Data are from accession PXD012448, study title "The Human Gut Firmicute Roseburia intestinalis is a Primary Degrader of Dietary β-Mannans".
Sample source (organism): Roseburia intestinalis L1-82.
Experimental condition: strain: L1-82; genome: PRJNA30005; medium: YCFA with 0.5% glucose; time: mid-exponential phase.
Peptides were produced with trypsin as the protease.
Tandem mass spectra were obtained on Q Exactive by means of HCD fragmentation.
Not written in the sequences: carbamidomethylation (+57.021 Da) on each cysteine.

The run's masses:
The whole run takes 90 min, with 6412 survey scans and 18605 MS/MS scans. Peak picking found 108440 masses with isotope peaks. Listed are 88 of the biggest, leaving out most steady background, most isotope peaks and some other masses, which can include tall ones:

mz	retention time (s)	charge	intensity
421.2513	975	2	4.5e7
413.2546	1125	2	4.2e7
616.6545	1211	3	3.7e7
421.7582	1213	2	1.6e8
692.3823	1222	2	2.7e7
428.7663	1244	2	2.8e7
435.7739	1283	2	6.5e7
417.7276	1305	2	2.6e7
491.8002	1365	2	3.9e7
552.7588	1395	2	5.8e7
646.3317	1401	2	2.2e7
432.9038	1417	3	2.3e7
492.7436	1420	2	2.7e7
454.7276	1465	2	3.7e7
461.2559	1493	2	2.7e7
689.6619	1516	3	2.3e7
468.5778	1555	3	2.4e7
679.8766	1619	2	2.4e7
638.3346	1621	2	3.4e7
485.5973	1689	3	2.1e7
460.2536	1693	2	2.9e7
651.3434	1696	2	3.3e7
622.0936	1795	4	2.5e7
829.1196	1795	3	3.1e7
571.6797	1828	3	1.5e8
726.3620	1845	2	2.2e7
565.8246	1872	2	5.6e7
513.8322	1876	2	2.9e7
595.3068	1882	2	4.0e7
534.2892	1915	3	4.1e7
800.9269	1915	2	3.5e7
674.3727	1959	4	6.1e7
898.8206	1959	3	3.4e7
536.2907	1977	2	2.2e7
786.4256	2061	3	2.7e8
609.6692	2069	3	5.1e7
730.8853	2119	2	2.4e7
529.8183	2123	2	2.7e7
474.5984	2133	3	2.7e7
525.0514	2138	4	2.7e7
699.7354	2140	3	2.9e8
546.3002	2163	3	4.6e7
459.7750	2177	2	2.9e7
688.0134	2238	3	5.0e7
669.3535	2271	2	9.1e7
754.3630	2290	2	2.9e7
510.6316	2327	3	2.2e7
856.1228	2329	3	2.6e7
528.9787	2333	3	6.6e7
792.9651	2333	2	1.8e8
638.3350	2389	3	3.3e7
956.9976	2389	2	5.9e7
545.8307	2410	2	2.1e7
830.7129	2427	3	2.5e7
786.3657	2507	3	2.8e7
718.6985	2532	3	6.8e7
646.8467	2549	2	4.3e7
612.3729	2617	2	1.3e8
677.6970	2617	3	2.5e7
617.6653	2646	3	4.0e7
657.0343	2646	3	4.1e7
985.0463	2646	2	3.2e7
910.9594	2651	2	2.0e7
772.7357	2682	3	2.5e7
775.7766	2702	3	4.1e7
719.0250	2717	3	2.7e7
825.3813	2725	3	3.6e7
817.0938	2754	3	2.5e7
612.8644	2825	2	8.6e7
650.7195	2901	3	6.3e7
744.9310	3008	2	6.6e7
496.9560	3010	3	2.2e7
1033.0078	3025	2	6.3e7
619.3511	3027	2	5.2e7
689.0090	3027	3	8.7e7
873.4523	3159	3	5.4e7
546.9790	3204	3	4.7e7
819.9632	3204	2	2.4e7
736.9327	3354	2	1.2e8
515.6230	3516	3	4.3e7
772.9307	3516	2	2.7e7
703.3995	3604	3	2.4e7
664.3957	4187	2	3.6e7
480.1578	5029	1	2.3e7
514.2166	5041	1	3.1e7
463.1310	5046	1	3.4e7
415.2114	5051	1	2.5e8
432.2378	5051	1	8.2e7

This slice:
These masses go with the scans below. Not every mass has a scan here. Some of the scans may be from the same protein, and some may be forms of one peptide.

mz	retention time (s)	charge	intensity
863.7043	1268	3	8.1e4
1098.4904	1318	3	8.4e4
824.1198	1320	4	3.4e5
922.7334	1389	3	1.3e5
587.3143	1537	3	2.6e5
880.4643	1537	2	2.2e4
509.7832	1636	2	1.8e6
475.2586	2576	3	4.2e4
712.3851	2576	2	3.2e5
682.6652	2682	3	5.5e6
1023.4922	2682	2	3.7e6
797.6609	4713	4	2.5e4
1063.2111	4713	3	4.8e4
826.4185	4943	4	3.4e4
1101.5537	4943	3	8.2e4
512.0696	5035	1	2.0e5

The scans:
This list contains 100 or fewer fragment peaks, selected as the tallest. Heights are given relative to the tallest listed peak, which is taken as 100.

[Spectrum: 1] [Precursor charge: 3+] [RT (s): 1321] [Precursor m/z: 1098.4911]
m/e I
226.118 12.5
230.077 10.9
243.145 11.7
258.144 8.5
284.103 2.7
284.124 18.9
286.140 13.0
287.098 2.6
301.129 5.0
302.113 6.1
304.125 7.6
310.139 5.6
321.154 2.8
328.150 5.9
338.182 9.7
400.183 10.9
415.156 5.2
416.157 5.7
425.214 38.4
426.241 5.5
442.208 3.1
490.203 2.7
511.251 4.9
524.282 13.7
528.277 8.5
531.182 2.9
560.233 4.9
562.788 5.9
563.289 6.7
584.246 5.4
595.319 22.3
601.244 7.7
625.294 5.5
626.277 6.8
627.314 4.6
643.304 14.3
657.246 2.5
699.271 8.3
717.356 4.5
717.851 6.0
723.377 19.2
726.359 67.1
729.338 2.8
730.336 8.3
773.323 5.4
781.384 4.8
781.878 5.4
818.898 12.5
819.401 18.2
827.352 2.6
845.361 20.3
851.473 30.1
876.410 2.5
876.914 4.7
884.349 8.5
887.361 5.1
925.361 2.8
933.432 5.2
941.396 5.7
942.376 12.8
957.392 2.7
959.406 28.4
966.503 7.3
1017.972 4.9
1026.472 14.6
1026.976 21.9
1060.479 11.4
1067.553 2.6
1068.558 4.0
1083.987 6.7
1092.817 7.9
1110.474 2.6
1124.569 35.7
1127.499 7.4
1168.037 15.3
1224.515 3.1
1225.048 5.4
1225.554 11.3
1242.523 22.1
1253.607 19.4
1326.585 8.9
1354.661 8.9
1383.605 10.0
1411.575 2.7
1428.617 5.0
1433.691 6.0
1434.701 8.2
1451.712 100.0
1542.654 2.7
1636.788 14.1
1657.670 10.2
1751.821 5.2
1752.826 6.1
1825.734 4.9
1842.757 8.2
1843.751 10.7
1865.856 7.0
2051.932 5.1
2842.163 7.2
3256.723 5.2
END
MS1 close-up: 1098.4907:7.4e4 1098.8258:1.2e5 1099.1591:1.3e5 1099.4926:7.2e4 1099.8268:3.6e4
Explained peaks: 338.182: y2; 425.214: y3; 524.282: y4; 595.319: y5; 723.377: y6; 851.473: y7; 426.241: y7++; 966.503: y8; 1067.553: y9; 1124.569: y10; 562.788: y10++; 1253.607: y11; 627.314: y11++; 1354.661: y12; 1451.712: y13; 726.359: y13++; 1636.788: y15; 818.898: y15++; 1751.821: y16; 876.410: y16++; 1865.856: y17; 933.432: y17++; 2051.932: y18; 1026.472: y18++; 1083.987: y19++; 1168.037: y21++; 1225.048: y22++; 1383.605: y25++; 286.140: b3; 400.183: b4; 528.277: b5; 643.304: b6; 730.336: b7; 845.361: b8; 959.406: b9; 1127.499: b11; 1242.523: b12; 1542.654: b14; 1657.670: b15; 1842.757: b17; 321.154: y2-NH3; 1433.691: y13-H2O; 717.356: y13-H2O++; 717.851: y13-NH3++; 781.384: y14-H2O++; 781.878: y14-NH3++; 511.251: b5-NH3; 625.294: b6-H2O; 626.277: b6-NH3; 827.352: b8-H2O; 941.396: b9-H2O; 942.376: b9-NH3; 1110.474: b11-NH3; 1224.515: b12-H2O; 1411.575: b13-NH3; 1825.734: b17-NH3; 258.144: a3; 1092.817: prec-NH3+++; 226.118: QP internal; 230.077: DN internal; 243.145: NK internal; 284.124: PAD internal; 287.098: NDG internal; 301.129: WN internal; 302.113: DW internal; 310.139: PTE-H2O internal; 328.150: PTE internal; 415.156: NDGQ internal; 416.157: DWN internal; 531.182: DWND internal; 584.246: PADWN internal; 601.244: PTEGTD internal; 699.271: PADWND internal; 563.289: y10++ isotope; 819.401: y15++ isotope; 876.914: y16++ isotope; 1026.976: y18++ isotope; 1225.554: y22++ isotope; 1434.701: y13-H2O isotope; 1752.826: y16 isotope; 1843.751: b17 isotope
Rank 1: DGLNKDSDNPADWNDGQPTEGTDKQAVSYR - firm, 99%
Source protein: Phosphate/phosphite/phosphonate ABC transporter, periplasmic binding protein (phnD, C7G5W6)

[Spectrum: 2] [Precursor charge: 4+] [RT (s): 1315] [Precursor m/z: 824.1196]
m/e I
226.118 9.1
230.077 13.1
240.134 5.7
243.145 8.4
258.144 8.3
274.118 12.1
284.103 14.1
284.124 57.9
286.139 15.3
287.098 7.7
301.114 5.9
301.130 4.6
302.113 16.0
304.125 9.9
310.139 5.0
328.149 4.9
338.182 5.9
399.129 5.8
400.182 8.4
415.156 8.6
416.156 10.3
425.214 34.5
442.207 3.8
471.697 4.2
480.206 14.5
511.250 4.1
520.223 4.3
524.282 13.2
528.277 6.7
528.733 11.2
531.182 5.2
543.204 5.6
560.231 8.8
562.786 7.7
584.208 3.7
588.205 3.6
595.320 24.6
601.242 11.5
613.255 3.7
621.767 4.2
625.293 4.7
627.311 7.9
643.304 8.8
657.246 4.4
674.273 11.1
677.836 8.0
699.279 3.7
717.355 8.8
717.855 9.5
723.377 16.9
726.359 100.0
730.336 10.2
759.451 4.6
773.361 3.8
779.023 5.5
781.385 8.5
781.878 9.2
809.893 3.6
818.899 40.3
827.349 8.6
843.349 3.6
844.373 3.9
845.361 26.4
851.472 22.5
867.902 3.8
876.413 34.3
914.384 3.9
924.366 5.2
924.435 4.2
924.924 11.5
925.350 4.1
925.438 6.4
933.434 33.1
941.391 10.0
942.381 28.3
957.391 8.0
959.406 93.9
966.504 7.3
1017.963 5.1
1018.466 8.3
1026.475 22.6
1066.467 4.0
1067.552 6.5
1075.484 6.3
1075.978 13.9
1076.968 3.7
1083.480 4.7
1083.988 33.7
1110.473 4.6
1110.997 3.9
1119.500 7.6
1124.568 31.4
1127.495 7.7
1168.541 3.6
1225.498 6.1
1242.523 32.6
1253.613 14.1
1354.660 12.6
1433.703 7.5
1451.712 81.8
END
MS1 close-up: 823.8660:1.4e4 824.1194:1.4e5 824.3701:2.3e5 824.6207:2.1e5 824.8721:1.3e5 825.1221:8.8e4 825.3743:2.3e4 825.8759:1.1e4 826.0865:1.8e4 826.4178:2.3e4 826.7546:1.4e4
Same neutral mass as scan 1, in a different charge state and at about the same time. The peaks in common include scan 1's y12, y13, y13++, y15++, y16++, y17++, y18++ and y19++.
Explained peaks: 338.182: y2; 425.214: y3; 524.282: y4; 595.320: y5; 723.377: y6; 851.472: y7; 966.504: y8; 1067.552: y9; 1124.568: y10; 562.786: y10++; 1253.613: y11; 627.311: y11++; 1354.660: y12; 677.836: y12++; 1451.712: y13; 726.359: y13++; 818.899: y15++; 876.413: y16++; 933.434: y17++; 1026.475: y18++; 1083.988: y19++; 1119.500: y20++; 779.023: y21+++; 286.139: b3; 400.182: b4; 528.277: b5; 643.304: b6; 730.336: b7; 845.361: b8; 959.406: b9; 480.206: b9++; 528.733: b10++; 1127.495: b11; 1242.523: b12; 621.767: b12++; 1433.703: y13-H2O; 717.355: y13-H2O++; 781.385: y14-H2O++; 781.878: y14-NH3++; 809.893: y15-H2O++; 867.902: y16-NH3++; 924.435: y17-H2O++; 924.924: y17-NH3++; 1017.963: y18-NH3++; 1110.997: y20-NH3++; 511.250: b5-NH3; 625.293: b6-H2O; 827.349: b8-H2O; 941.391: b9-H2O; 942.381: b9-NH3; 471.697: b9-NH3++; 520.223: b10-NH3++; 1110.473: b11-NH3; 1225.498: b12-NH3; 613.255: b12-NH3++; 258.144: a3; 226.118: QP internal; 230.077: DN internal; 243.145: NK internal; 274.118: DW-CO internal; 284.124: PAD internal; 287.098: NDG internal; 301.114: DGQ internal; 301.130: WN internal; 302.113: DW internal; 310.139: PTE-H2O internal; 328.149: PTE internal; 415.156: NDGQ internal; 416.156: DWN internal; 531.182: DWND internal; 601.242: PTEGTD internal; 717.855: y13-H2O++ isotope; 1018.466: y18-NH3++ isotope
Rank 1: DGLNKDSDNPADWNDGQPTEGTDKQAVSYR - firm, 99%
Source protein: Phosphate/phosphite/phosphonate ABC transporter, periplasmic binding protein (phnD, C7G5W6)

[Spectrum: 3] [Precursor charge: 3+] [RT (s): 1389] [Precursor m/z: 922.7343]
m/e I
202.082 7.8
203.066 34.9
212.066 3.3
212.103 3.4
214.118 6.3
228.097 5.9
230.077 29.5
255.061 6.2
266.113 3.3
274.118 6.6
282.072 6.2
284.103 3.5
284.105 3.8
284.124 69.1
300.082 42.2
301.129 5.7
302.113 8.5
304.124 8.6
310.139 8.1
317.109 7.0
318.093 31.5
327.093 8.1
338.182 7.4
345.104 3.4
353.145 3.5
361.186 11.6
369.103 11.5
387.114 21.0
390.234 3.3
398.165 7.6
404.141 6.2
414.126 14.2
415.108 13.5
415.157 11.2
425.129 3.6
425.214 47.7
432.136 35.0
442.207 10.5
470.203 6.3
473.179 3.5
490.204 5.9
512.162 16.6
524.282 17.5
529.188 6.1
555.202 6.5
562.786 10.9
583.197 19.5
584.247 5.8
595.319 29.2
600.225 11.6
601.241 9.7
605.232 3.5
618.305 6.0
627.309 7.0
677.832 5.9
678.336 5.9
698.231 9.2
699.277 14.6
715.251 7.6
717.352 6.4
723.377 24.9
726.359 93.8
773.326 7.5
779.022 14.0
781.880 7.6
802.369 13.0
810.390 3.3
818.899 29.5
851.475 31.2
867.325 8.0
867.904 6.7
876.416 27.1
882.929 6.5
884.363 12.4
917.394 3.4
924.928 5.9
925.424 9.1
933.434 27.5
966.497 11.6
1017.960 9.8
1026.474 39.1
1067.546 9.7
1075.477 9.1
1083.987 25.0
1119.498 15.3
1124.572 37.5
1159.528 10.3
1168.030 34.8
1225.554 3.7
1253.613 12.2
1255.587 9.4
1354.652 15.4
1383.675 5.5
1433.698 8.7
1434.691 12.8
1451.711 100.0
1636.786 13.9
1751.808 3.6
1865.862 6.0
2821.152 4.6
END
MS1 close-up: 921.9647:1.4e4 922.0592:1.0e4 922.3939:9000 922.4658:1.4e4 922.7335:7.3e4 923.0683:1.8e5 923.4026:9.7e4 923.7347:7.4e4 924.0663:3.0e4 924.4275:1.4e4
Relative to scan 2, the neutral mass is about 527.27 Da lighter. Shared peaks include that scan's y13, y13++, y15++, y16++, y17++, y18++, y19++ and y20++. Shifted by that mass: scan 2's b7 to 203.066 (b2 here), b8 to 318.093 (b3 here), b9 to 432.136 (b4 here), b11 to 600.225 (b6 here), b12 to 715.251 (b7 here).
Explained peaks: 338.182: y2; 425.214: y3; 524.282: y4; 595.319: y5; 723.377: y6; 851.475: y7; 966.497: y8; 1067.546: y9; 1124.572: y10; 562.786: y10++; 1253.613: y11; 627.309: y11++; 1354.652: y12; 677.832: y12++; 1451.711: y13; 726.359: y13++; 1636.786: y15; 818.899: y15++; 1751.808: y16; 876.416: y16++; 1865.862: y17; 933.434: y17++; 1026.474: y18++; 1083.987: y19++; 1119.498: y20++; 1168.030: y21++; 203.066: b2; 318.093: b3; 432.136: b4; 529.188: b5; 600.225: b6; 715.251: b7; 618.305: y11-H2O++; 1433.698: y13-H2O; 1434.691: y13-NH3; 717.352: y13-H2O++; 781.880: y14-NH3++; 810.390: y15-NH3++; 867.904: y16-NH3++; 924.928: y17-NH3++; 1017.960: y18-NH3++; 1075.477: y19-NH3++; 1159.528: y21-NH3++; 300.082: b3-H2O; 414.126: b4-H2O; 415.108: b4-NH3; 512.162: b5-NH3; 583.197: b6-NH3; 698.231: b7-NH3; 404.141: a4; 202.082: DN-CO internal; 212.103: NP internal; 230.077: DN internal; 274.118: DW-CO internal; 284.124: PAD internal; 301.129: WN internal; 302.113: DW internal; 317.109: SDN internal; 398.165: DNPA internal; 415.157: NDGQ internal; 470.203: PADW internal; 473.179: WNDG internal; 584.247: PADWN internal; 601.241: PTEGTD internal; 699.277: PADWND internal; 678.336: y12++ isotope; 925.424: y17-NH3++ isotope
Rank 1: DSDNPADWNDGQPTEGTDKQAVSYR - firm, 99%
Source protein: Phosphate/phosphite/phosphonate ABC transporter, periplasmic binding protein (phnD, C7G5W6)

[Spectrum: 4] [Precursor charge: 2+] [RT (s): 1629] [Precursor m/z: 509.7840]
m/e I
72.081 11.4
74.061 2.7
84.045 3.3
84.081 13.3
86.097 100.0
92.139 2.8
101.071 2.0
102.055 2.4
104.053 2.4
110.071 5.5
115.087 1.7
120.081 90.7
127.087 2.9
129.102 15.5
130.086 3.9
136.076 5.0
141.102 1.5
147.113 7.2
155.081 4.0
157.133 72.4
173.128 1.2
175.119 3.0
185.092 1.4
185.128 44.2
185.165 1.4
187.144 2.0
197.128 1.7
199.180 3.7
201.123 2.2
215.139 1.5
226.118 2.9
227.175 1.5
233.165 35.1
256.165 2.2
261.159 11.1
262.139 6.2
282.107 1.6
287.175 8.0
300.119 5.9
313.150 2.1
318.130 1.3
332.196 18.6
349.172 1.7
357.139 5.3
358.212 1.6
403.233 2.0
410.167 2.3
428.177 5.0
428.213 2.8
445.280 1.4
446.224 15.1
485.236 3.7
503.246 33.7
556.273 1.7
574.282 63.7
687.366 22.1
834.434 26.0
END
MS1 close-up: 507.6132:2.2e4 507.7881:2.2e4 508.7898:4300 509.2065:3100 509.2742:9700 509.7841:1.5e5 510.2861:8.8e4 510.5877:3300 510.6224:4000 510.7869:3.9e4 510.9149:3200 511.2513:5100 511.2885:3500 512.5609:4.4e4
Explained peaks: 147.113: y1; 262.139: y2; 349.172: y3; 446.224: y4; 503.246: y5; 574.282: y6; 687.366: y7; 834.434: y8; 185.128: b2; 332.196: b3; 445.280: b4; 129.102: y1-H2O; 130.086: y1-NH3; 428.213: y4-H2O; 485.236: y5-H2O; 556.273: y6-H2O; 157.133: a2; 127.087: GP-CO internal; 155.081: GP internal; 185.092: PS internal; 226.118: AGP internal; 233.165: LF-CO internal; 261.159: LF internal; 282.107: PSD-H2O internal; 300.119: PSD internal; 313.150: AGPS internal; 357.139: GPSD internal; 84.081: imm. K-NH3; 86.097: imm. L/I; 120.081: imm. F
Rank 1: ALFIAGPSDK - firm, 99%
Source protein: Phosphate/phosphite/phosphonate ABC transporter, periplasmic binding protein (phnD, C7G5W6)

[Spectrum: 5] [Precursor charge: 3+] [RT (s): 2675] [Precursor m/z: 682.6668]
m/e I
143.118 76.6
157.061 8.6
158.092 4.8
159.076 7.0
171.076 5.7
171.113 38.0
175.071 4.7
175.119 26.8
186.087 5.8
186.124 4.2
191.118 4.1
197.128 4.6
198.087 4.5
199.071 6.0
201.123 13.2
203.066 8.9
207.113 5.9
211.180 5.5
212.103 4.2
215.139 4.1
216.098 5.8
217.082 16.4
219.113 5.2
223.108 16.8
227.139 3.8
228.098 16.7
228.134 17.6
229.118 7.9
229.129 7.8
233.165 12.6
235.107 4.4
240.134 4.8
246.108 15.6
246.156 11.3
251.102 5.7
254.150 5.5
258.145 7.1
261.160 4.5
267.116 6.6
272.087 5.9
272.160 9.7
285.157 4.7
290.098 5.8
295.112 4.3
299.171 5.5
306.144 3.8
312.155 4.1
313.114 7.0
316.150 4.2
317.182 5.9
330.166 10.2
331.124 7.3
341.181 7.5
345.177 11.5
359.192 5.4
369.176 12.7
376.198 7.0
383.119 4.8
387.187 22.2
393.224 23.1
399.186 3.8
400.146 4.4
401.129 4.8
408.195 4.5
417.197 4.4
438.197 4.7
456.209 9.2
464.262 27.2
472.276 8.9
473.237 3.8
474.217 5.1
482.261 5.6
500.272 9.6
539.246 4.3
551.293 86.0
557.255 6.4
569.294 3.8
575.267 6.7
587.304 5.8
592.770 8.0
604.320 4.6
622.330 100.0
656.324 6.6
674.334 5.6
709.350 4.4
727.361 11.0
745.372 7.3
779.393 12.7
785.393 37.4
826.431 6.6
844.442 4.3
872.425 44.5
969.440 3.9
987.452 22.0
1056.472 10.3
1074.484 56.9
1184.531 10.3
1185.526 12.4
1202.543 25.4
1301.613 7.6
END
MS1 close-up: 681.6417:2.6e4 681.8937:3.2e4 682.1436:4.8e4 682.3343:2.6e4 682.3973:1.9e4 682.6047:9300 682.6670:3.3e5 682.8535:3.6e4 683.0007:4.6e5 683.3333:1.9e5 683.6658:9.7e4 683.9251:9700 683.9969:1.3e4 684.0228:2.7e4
Explained peaks: 175.119: y1; 246.156: y2; 393.224: y3; 464.262: y4; 551.293: y5; 622.330: y6; 785.393: y7; 872.425: y8; 987.452: y9; 1074.484: y10; 1202.543: y11; 1301.613: y12; 171.113: b2; 272.160: b3; 387.187: b4; 500.272: b5; 587.304: b6; 674.334: b7; 745.372: b8; 844.442: b9; 158.092: y1-NH3; 229.129: y2-NH3; 376.198: y3-NH3; 604.320: y6-H2O; 969.440: y9-H2O; 1056.472: y10-H2O; 1184.531: y11-H2O; 1185.526: y11-NH3; 592.770: y11-H2O++; 254.150: b3-H2O; 369.176: b4-H2O; 482.261: b5-H2O; 569.294: b6-H2O; 656.324: b7-H2O; 727.361: b8-H2O; 826.431: b9-H2O; 143.118: a2; 359.192: a4; 472.276: a5; 157.061: SS-H2O internal; 159.076: SA internal; 175.071: SS internal; 191.118: AF-CO internal; 197.128: IT-H2O internal; 198.087: QS-H2O internal; 199.071: TD-H2O internal; 201.123: LS internal; 203.066: SD internal; 207.113: YA-CO internal; 215.139: IT internal; 216.098: QS internal; 217.082: TD internal; 219.113: AF internal; 223.108: SY-CO internal; 228.098: SSA-H2O internal; 228.134: VQ internal; 229.118: DL internal; 235.107: YA internal; 240.134: SAV-H2O internal; 246.108: SSA internal; 251.102: SY internal; 258.145: SAV internal; 272.087: SDS-H2O internal; 290.098: SDS internal; 299.171: AVQ internal; 306.144: SAF internal; 312.155: ITD-H2O internal; 313.114: QSD-H2O internal; 316.150: DLS internal; 330.166: ITD internal; 331.124: QSD internal; 345.177: SSAV internal; 417.197: TDLS internal
Rank 1: GITDLSSAVQSDSYASAFAR - firm, 99%
Source protein: Phosphate/phosphite/phosphonate ABC transporter, periplasmic binding protein (phnD, C7G5W6)

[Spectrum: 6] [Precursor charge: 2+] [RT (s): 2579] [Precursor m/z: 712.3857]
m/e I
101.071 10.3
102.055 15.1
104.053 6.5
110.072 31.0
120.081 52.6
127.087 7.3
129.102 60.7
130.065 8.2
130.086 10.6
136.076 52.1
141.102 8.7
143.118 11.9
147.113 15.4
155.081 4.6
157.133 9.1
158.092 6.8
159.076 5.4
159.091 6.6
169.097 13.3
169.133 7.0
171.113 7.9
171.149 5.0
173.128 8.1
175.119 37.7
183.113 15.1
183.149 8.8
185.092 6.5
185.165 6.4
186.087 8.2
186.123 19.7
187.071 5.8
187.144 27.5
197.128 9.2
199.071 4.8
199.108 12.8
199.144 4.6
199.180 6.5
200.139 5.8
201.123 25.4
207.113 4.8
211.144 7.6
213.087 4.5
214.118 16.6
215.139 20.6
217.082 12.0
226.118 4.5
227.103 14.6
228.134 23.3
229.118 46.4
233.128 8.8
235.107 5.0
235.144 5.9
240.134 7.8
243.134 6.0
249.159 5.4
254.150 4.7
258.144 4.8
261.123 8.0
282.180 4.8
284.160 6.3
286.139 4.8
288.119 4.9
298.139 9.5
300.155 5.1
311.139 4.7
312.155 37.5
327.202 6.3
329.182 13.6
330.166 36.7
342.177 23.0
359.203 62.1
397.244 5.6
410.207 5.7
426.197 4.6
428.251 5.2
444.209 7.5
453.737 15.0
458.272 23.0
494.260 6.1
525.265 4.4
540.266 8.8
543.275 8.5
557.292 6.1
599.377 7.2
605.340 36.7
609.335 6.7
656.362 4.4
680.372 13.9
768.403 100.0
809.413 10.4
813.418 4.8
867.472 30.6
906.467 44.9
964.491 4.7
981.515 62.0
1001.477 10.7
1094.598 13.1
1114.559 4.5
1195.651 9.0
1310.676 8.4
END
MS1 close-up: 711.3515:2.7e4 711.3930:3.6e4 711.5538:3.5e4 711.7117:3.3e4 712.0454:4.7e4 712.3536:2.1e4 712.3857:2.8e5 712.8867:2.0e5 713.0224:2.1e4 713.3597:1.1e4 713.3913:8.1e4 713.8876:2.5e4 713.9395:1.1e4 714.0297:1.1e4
Explained peaks: 175.119: y1; 359.203: y3; 458.272: y4; 605.340: y5; 768.403: y6; 867.472: y7; 981.515: y8; 1094.598: y9; 1195.651: y10; 1310.676: y11; 229.118: b2; 330.166: b3; 557.292: b5; 656.362: b6; 158.092: y1-NH3; 342.177: y3-NH3; 964.491: y8-NH3; 312.155: b3-H2O; 540.266: b5-NH3; 201.123: a2; 169.133: VP-CO internal; 185.092: PS internal; 186.123: NV-CO internal; 187.144: TL-CO internal; 197.128: VP internal; 199.071: DT-H2O internal; 200.139: LN-CO internal; 214.118: NV internal; 215.139: TL internal; 217.082: DT internal; 228.134: LN internal; 284.160: VPS internal; 311.139: YF internal; 327.202: LNV internal; 329.182: TLN internal; 410.207: VYF internal; 428.251: TLNV internal; 444.209: DTLN internal; 120.081: imm. F; 136.076: imm. Y
Rank 1: IDTLNVYFVPSR - firm, 99%
Source protein: Phosphate/phosphite/phosphonate ABC transporter, periplasmic binding protein (phnD, C7G5W6)

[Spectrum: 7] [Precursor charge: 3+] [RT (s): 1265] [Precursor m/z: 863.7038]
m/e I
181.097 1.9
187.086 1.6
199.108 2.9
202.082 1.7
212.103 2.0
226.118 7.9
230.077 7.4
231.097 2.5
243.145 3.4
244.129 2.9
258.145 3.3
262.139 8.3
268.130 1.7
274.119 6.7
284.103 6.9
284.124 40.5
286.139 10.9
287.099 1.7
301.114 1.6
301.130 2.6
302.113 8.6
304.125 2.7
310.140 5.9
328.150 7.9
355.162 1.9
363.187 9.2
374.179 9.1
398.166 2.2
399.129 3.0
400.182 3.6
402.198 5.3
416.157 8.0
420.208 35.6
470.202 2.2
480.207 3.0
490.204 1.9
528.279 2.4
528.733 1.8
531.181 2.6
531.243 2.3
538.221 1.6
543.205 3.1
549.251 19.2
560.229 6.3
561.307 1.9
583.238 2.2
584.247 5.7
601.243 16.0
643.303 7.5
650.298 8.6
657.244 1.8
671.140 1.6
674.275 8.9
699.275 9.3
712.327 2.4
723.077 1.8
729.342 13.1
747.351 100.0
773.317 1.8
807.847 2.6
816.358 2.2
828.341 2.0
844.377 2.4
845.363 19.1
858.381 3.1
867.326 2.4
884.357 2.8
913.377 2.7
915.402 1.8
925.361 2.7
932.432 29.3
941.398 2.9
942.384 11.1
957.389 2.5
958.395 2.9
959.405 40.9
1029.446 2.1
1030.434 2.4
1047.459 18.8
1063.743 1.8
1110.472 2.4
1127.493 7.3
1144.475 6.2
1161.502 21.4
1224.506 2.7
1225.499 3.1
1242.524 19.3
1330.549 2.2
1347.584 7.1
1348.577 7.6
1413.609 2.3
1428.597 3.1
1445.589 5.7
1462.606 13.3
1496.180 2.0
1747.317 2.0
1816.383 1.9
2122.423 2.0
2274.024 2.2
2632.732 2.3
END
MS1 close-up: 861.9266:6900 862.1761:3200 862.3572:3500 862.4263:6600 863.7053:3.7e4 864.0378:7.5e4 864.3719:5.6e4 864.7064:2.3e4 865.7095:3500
Relative to scan 2, this peptide measures about 704.36 Da lighter. Recurring here: scan 2's b5, b6, b8, b9, b9++, b10++, b11 and b12. Moved by the same mass: scan 2's y8 to 262.139 (y2 here), y9 to 363.187 (y3 here), y10 to 420.208 (y4 here), y11 to 549.251 (y5 here), y12 to 650.298 (y6 here).
Explained peaks: 262.139: y2; 363.187: y3; 420.208: y4; 549.251: y5; 650.298: y6; 747.351: y7; 374.179: y7++; 932.432: y9; 1047.459: y10; 1161.502: y11; 1347.584: y12; 1462.606: y13; 286.139: b3; 400.182: b4; 528.279: b5; 643.303: b6; 845.363: b8; 959.405: b9; 480.207: b9++; 528.733: b10++; 1127.493: b11; 1242.524: b12; 1428.597: b13; 244.129: y2-H2O; 402.198: y4-H2O; 531.243: y5-H2O; 729.342: y7-H2O; 858.381: y8-NH3; 915.402: y9-NH3; 1029.446: y10-H2O; 1030.434: y10-NH3; 1144.475: y11-NH3; 1330.549: y12-NH3; 1445.589: y13-NH3; 268.130: b3-H2O; 712.327: b7-H2O; 828.341: b8-NH3; 941.398: b9-H2O; 942.384: b9-NH3; 1110.472: b11-NH3; 1224.506: b12-H2O; 1225.499: b12-NH3; 258.145: a3; 181.097: PT-H2O internal; 199.108: PT internal; 202.082: DN-CO internal; 212.103: NP internal; 226.118: QP internal; 230.077: DN internal; 231.097: TE internal; 243.145: NK internal; 274.119: DW-CO internal; 284.124: PAD internal; 287.099: NDG internal; 301.114: DGQ internal; 301.130: WN internal; 302.113: DW internal; 310.140: PTE-H2O internal; 328.150: PTE internal; 398.166: DNPA internal; 416.157: DWN internal; 470.202: PADW internal; 531.181: DWND internal; 584.247: PADWN internal; 601.243: PTEGTD internal; 699.275: PADWND internal; 1348.577: y12 isotope
Rank 1: DGLNKDSDNPADWNDGQPTEGTDK - firm, 99%
Source protein: Phosphate/phosphite/phosphonate ABC transporter, periplasmic binding protein (phnD, C7G5W6)

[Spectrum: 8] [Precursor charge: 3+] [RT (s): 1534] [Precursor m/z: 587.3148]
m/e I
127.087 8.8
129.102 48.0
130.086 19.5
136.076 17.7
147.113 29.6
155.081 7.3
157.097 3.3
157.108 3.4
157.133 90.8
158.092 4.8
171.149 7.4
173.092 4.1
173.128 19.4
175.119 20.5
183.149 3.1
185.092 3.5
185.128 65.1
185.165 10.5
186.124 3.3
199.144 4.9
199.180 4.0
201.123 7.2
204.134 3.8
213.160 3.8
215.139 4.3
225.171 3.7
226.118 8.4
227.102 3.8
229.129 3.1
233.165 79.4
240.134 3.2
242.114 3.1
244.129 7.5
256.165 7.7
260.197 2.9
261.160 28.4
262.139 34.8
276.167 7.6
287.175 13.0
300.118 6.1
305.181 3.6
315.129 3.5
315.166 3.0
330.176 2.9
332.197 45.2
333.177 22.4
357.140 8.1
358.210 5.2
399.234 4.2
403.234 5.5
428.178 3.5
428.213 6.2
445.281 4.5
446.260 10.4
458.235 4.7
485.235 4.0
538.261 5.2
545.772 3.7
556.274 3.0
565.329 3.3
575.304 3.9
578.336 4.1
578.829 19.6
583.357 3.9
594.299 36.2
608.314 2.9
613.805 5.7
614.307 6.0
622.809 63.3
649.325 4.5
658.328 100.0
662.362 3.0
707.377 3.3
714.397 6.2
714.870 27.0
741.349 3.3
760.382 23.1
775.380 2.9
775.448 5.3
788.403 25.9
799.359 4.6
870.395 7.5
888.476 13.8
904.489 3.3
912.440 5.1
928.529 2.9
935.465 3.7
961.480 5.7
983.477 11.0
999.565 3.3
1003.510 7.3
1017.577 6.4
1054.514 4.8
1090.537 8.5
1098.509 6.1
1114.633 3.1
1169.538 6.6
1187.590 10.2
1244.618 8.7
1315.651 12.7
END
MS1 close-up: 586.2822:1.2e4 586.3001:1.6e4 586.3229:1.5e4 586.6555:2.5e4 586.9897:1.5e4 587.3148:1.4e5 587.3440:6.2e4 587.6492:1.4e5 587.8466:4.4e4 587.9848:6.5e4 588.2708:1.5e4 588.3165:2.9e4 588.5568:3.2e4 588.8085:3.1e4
Against scan 4, this peptide measures about 741.37 Da heavier. The peaks in common include that scan's b2, b3, b4, y1 and y2. Shifted by that mass: scan 4's y3 to 1090.537 (y10 here), y4 to 1187.590 (y11 here), y5 to 1244.618 (y12 here), y6 to 1315.651 (y13 here).
Explained peaks: 147.113: y1; 262.139: y2; 333.177: y3; 446.260: y4; 575.304: y5; 760.382: y7; 888.476: y8; 1003.510: y9; 1090.537: y10; 545.772: y10++; 1187.590: y11; 594.299: y11++; 1244.618: y12; 622.809: y12++; 1315.651: y13; 658.328: y13++; 714.870: y14++; 788.403: y15++; 185.128: b2; 332.197: b3; 445.281: b4; 129.102: y1-H2O; 130.086: y1-NH3; 244.129: y2-H2O; 315.166: y3-H2O; 613.805: y12-H2O++; 649.325: b13-NH3++; 157.133: a2; 127.087: GP-CO internal; 155.081: GP internal; 157.097: PS-CO internal; 185.092: PS internal; 186.124: KG internal; 226.118: AGP internal; 233.165: LF-CO internal; 242.114: GPS internal; 261.160: LF internal; 300.118: PSD internal; 315.129: GQE internal; 357.140: GPSD internal; 428.213: PSDK internal; 485.235: PSDKG internal; 614.307: y12-H2O++ isotope
Rank 1: ALFIAGPSDKGQELADK - firm, 99%
Source protein: Phosphate/phosphite/phosphonate ABC transporter, periplasmic binding protein (phnD, C7G5W6)

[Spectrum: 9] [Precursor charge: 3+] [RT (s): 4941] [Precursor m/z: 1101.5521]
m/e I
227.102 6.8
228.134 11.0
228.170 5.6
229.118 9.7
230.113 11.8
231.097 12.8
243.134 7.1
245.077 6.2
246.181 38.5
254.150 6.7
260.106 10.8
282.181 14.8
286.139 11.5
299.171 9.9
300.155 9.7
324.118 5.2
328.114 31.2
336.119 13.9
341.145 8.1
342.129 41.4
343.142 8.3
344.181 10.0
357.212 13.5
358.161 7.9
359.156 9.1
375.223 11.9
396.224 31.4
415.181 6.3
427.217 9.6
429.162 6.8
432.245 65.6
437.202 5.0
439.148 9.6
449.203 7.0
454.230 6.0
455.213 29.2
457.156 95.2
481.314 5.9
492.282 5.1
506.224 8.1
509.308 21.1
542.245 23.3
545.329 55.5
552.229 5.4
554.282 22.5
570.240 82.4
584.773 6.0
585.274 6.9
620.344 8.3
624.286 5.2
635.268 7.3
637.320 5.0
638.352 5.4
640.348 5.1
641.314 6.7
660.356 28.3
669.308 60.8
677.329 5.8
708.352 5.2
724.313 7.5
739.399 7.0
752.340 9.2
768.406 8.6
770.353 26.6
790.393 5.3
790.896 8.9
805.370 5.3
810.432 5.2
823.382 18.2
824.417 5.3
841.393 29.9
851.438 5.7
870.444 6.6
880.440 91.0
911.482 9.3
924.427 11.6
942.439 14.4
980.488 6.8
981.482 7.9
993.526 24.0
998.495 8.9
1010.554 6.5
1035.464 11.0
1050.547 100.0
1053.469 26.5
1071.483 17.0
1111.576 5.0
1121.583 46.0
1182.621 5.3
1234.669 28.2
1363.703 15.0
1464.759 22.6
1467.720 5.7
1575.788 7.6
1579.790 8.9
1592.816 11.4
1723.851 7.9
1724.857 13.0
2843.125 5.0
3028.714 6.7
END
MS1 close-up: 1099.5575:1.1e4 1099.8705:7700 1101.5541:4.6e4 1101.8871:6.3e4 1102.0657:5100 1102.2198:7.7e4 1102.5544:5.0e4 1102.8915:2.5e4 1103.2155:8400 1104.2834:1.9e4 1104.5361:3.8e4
Explained peaks: 246.181: y2; 375.223: y3; 432.245: y4; 545.329: y5; 660.356: y6; 880.440: y8; 993.526: y9; 1050.547: y10; 1121.583: y11; 1234.669: y12; 1363.703: y13; 1464.759: y14; 1592.816: y15; 1723.851: y16; 328.114: b3; 457.156: b4; 570.240: b5; 669.308: b6; 770.353: b7; 841.393: b8; 942.439: b9; 1071.483: b10; 1579.790: b15; 228.170: y2-H2O; 357.212: y3-H2O; 1575.788: y15-NH3; 439.148: b4-H2O; 552.229: b5-H2O; 752.340: b7-H2O; 823.382: b8-H2O; 924.427: b9-H2O; 1053.469: b10-H2O; 429.162: a4; 542.245: a5; 641.314: a6; 227.102: EP internal; 228.134: NL internal; 229.118: DI internal; 230.113: QT internal; 231.097: TE internal; 243.134: EI internal; 245.077: DE internal; 260.106: MQ internal; 282.181: PLA internal; 286.139: DIG internal; 299.171: LAN internal; 300.155: IGE internal; 324.118: PDE-H2O internal; 336.119: GYD internal; 341.145: QTE-H2O internal; 342.129: PDE internal; 344.181: TEL internal; 358.161: DEI internal; 359.156: QTE internal; 396.224: PLAN internal; 415.181: DIGE internal; 449.203: LGYD internal; 455.213: PDEI internal; 509.308: PLANL internal; 554.282: PDEIV internal; 640.348: PLANLM internal; 1724.857: y16 isotope
Rank 1: DPDEIVTATEPLANLMQTELAGLGYDIGEVK - firm, 99%
Source protein: Phosphate/phosphite/phosphonate ABC transporter, periplasmic binding protein (phnD, C7G5W6)

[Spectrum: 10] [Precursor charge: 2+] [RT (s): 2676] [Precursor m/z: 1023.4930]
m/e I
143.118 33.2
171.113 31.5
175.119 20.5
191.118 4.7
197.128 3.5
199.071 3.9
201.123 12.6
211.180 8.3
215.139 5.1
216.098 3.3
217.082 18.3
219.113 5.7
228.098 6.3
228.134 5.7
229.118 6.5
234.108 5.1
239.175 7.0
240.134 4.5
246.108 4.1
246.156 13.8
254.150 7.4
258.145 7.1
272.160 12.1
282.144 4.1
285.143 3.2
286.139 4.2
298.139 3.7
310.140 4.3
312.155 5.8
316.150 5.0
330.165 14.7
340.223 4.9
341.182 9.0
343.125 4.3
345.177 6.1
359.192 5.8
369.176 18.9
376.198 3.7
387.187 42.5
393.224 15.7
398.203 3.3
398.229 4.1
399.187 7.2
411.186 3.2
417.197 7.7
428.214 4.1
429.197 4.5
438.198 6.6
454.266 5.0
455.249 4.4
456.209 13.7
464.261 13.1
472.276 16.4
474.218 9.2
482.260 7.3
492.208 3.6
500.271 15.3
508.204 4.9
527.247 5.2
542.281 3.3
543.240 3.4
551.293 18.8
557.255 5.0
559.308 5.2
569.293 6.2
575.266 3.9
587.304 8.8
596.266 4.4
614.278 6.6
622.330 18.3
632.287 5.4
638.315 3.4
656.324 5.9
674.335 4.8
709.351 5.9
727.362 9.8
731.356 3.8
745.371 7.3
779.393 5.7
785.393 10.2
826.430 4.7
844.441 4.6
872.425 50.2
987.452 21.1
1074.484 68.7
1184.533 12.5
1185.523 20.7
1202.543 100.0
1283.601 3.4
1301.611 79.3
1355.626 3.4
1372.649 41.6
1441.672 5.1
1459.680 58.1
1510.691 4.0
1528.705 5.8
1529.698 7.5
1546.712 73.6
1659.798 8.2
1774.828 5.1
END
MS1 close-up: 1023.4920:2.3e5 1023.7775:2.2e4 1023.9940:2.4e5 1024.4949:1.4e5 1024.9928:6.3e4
The same neutral mass as scan 5, in a different charge state and at about the same time. Recurring here: scan 5's y5, y6, y7, y8, y9, y10, y11 and y12.
Explained peaks: 175.119: y1; 246.156: y2; 393.224: y3; 464.261: y4; 551.293: y5; 622.330: y6; 785.393: y7; 872.425: y8; 987.452: y9; 1074.484: y10; 1202.543: y11; 1301.611: y12; 1372.649: y13; 1459.680: y14; 1546.712: y15; 1659.798: y16; 1774.828: y17; 171.113: b2; 272.160: b3; 387.187: b4; 500.271: b5; 587.304: b6; 674.335: b7; 745.371: b8; 844.441: b9; 376.198: y3-NH3; 1184.533: y11-H2O; 1185.523: y11-NH3; 1283.601: y12-H2O; 1355.626: y13-NH3; 1441.672: y14-H2O; 1528.705: y15-H2O; 1529.698: y15-NH3; 254.150: b3-H2O; 369.176: b4-H2O; 482.260: b5-H2O; 569.293: b6-H2O; 656.324: b7-H2O; 727.362: b8-H2O; 826.430: b9-H2O; 143.118: a2; 359.192: a4; 472.276: a5; 559.308: a6; 191.118: AF-CO internal; 197.128: IT-H2O internal; 199.071: TD-H2O internal; 201.123: LS internal; 215.139: IT internal; 216.098: QS internal; 217.082: TD internal; 219.113: AF internal; 228.098: SSA-H2O internal; 228.134: VQ internal; 229.118: DL internal; 240.134: SAV-H2O internal; 246.108: SSA internal; 258.145: SAV internal; 298.139: DLS-H2O internal; 312.155: ITD-H2O internal; 316.150: DLS internal; 330.165: ITD internal; 345.177: SSAV internal; 417.197: TDLS internal
Rank 1: GITDLSSAVQSDSYASAFAR - firm, 99%
Source protein: Phosphate/phosphite/phosphonate ABC transporter, periplasmic binding protein (phnD, C7G5W6)

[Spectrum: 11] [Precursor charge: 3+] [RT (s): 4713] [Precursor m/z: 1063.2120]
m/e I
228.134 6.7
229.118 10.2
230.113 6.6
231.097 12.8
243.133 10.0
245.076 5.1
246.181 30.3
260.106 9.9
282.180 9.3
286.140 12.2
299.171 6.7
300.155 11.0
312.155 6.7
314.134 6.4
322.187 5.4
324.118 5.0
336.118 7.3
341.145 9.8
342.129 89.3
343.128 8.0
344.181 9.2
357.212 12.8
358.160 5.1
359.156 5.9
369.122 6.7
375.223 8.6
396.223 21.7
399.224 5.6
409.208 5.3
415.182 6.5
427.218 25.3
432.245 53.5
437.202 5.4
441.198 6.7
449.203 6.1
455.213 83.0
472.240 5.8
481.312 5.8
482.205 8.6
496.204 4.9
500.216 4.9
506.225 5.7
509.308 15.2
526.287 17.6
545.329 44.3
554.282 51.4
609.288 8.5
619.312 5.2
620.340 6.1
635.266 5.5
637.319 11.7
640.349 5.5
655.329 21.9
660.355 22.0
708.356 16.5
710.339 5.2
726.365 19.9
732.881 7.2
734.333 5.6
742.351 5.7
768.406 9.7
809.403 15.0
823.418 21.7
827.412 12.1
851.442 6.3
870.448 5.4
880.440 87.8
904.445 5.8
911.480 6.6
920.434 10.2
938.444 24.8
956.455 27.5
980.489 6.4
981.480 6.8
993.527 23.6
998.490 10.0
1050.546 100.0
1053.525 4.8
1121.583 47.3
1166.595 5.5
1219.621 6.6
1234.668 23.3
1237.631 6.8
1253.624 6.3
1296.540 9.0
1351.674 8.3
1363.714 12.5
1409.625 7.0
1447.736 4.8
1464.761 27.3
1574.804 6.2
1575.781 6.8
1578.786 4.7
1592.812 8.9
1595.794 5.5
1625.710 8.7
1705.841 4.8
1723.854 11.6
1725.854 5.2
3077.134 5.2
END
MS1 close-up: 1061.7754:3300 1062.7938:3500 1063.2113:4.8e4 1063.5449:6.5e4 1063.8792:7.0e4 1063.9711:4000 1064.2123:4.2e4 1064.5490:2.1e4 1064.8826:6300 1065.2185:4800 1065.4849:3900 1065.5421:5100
Compared with scan 9, the neutral mass is about 115.02 Da lighter. Shared peaks include scan 9's y6, y8, y9, y10, y11, y12, y13 and y15. Shifted by that mass: that scan's b4 to 342.129 (b3 here), b5 to 455.213 (b4 here), b6 to 554.282 (b5 here), b7 to 655.329 (b6 here), b8 to 726.365 (b7 here).
Explained peaks: 246.181: y2; 375.223: y3; 432.245: y4; 545.329: y5; 660.355: y6; 823.418: y7; 880.440: y8; 993.527: y9; 1050.546: y10; 1121.583: y11; 1234.668: y12; 1363.714: y13; 732.881: y14++; 1592.812: y15; 342.129: b3; 455.213: b4; 554.282: b5; 655.329: b6; 726.365: b7; 827.412: b8; 956.455: b9; 1166.595: b11; 1237.631: b12; 1351.674: b13; 1464.761: b14; 1595.794: b15; 1723.854: b16; 357.212: y3-H2O; 1574.804: y15-H2O; 1575.781: y15-NH3; 324.118: b3-H2O; 437.202: b4-H2O; 637.319: b6-H2O; 708.356: b7-H2O; 809.403: b8-H2O; 938.444: b9-H2O; 1219.621: b12-H2O; 1447.736: b14-NH3; 1705.841: b16-H2O; 314.134: a3; 427.218: a4; 526.287: a5; 228.134: NL internal; 229.118: DI internal; 230.113: QT internal; 231.097: TE internal; 243.133: EI internal; 245.076: DE internal; 260.106: MQ internal; 282.180: PLA internal; 286.140: DIG internal; 299.171: LAN internal; 300.155: IGE internal; 336.118: GYD internal; 341.145: QTE-H2O internal; 344.181: TEL internal; 358.160: DEI internal; 359.156: QTE internal; 396.223: PLAN internal; 399.224: IGEV internal; 415.182: DIGE internal; 449.203: LGYD internal; 472.240: QTEL internal; 509.308: PLANL internal; 640.349: PLANLM internal
Rank 1: PDEIVTATEPLANLMQTELAGLGYDIGEVK - firm, 99%
Source protein: Phosphate/phosphite/phosphonate ABC transporter, periplasmic binding protein (phnD, C7G5W6)

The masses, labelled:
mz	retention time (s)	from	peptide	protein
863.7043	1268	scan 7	DGLNKDSDNPADWNDGQPTEGTDK	phnD
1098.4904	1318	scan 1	DGLNKDSDNPADWNDGQPTEGTDKQAVSYR	phnD
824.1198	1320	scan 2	DGLNKDSDNPADWNDGQPTEGTDKQAVSYR	phnD
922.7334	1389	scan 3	DSDNPADWNDGQPTEGTDKQAVSYR	phnD
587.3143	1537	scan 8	ALFIAGPSDKGQELADK	phnD
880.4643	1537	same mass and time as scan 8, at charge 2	ALFIAGPSDKGQELADK	phnD
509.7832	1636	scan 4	ALFIAGPSDK	phnD
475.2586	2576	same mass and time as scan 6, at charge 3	IDTLNVYFVPSR	phnD
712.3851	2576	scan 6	IDTLNVYFVPSR	phnD
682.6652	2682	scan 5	GITDLSSAVQSDSYASAFAR	phnD
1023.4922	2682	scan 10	GITDLSSAVQSDSYASAFAR	phnD
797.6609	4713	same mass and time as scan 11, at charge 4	PDEIVTATEPLANLMQTELAGLGYDIGEVK	phnD
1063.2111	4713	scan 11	PDEIVTATEPLANLMQTELAGLGYDIGEVK	phnD
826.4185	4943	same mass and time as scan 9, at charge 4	DPDEIVTATEPLANLMQTELAGLGYDIGEVK	phnD
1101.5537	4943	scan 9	DPDEIVTATEPLANLMQTELAGLGYDIGEVK	phnD
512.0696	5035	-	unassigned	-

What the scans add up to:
- Scans 1, 2, 3, 4, 5, 6, 7, 8, 9, 10 and 11: 9 peptides of Phosphate/phosphite/phosphonate ABC transporter, periplasmic binding protein (phnD, C7G5W6). These scans cover residues 71-113, 158-204 and 246-265 of its 383 residues.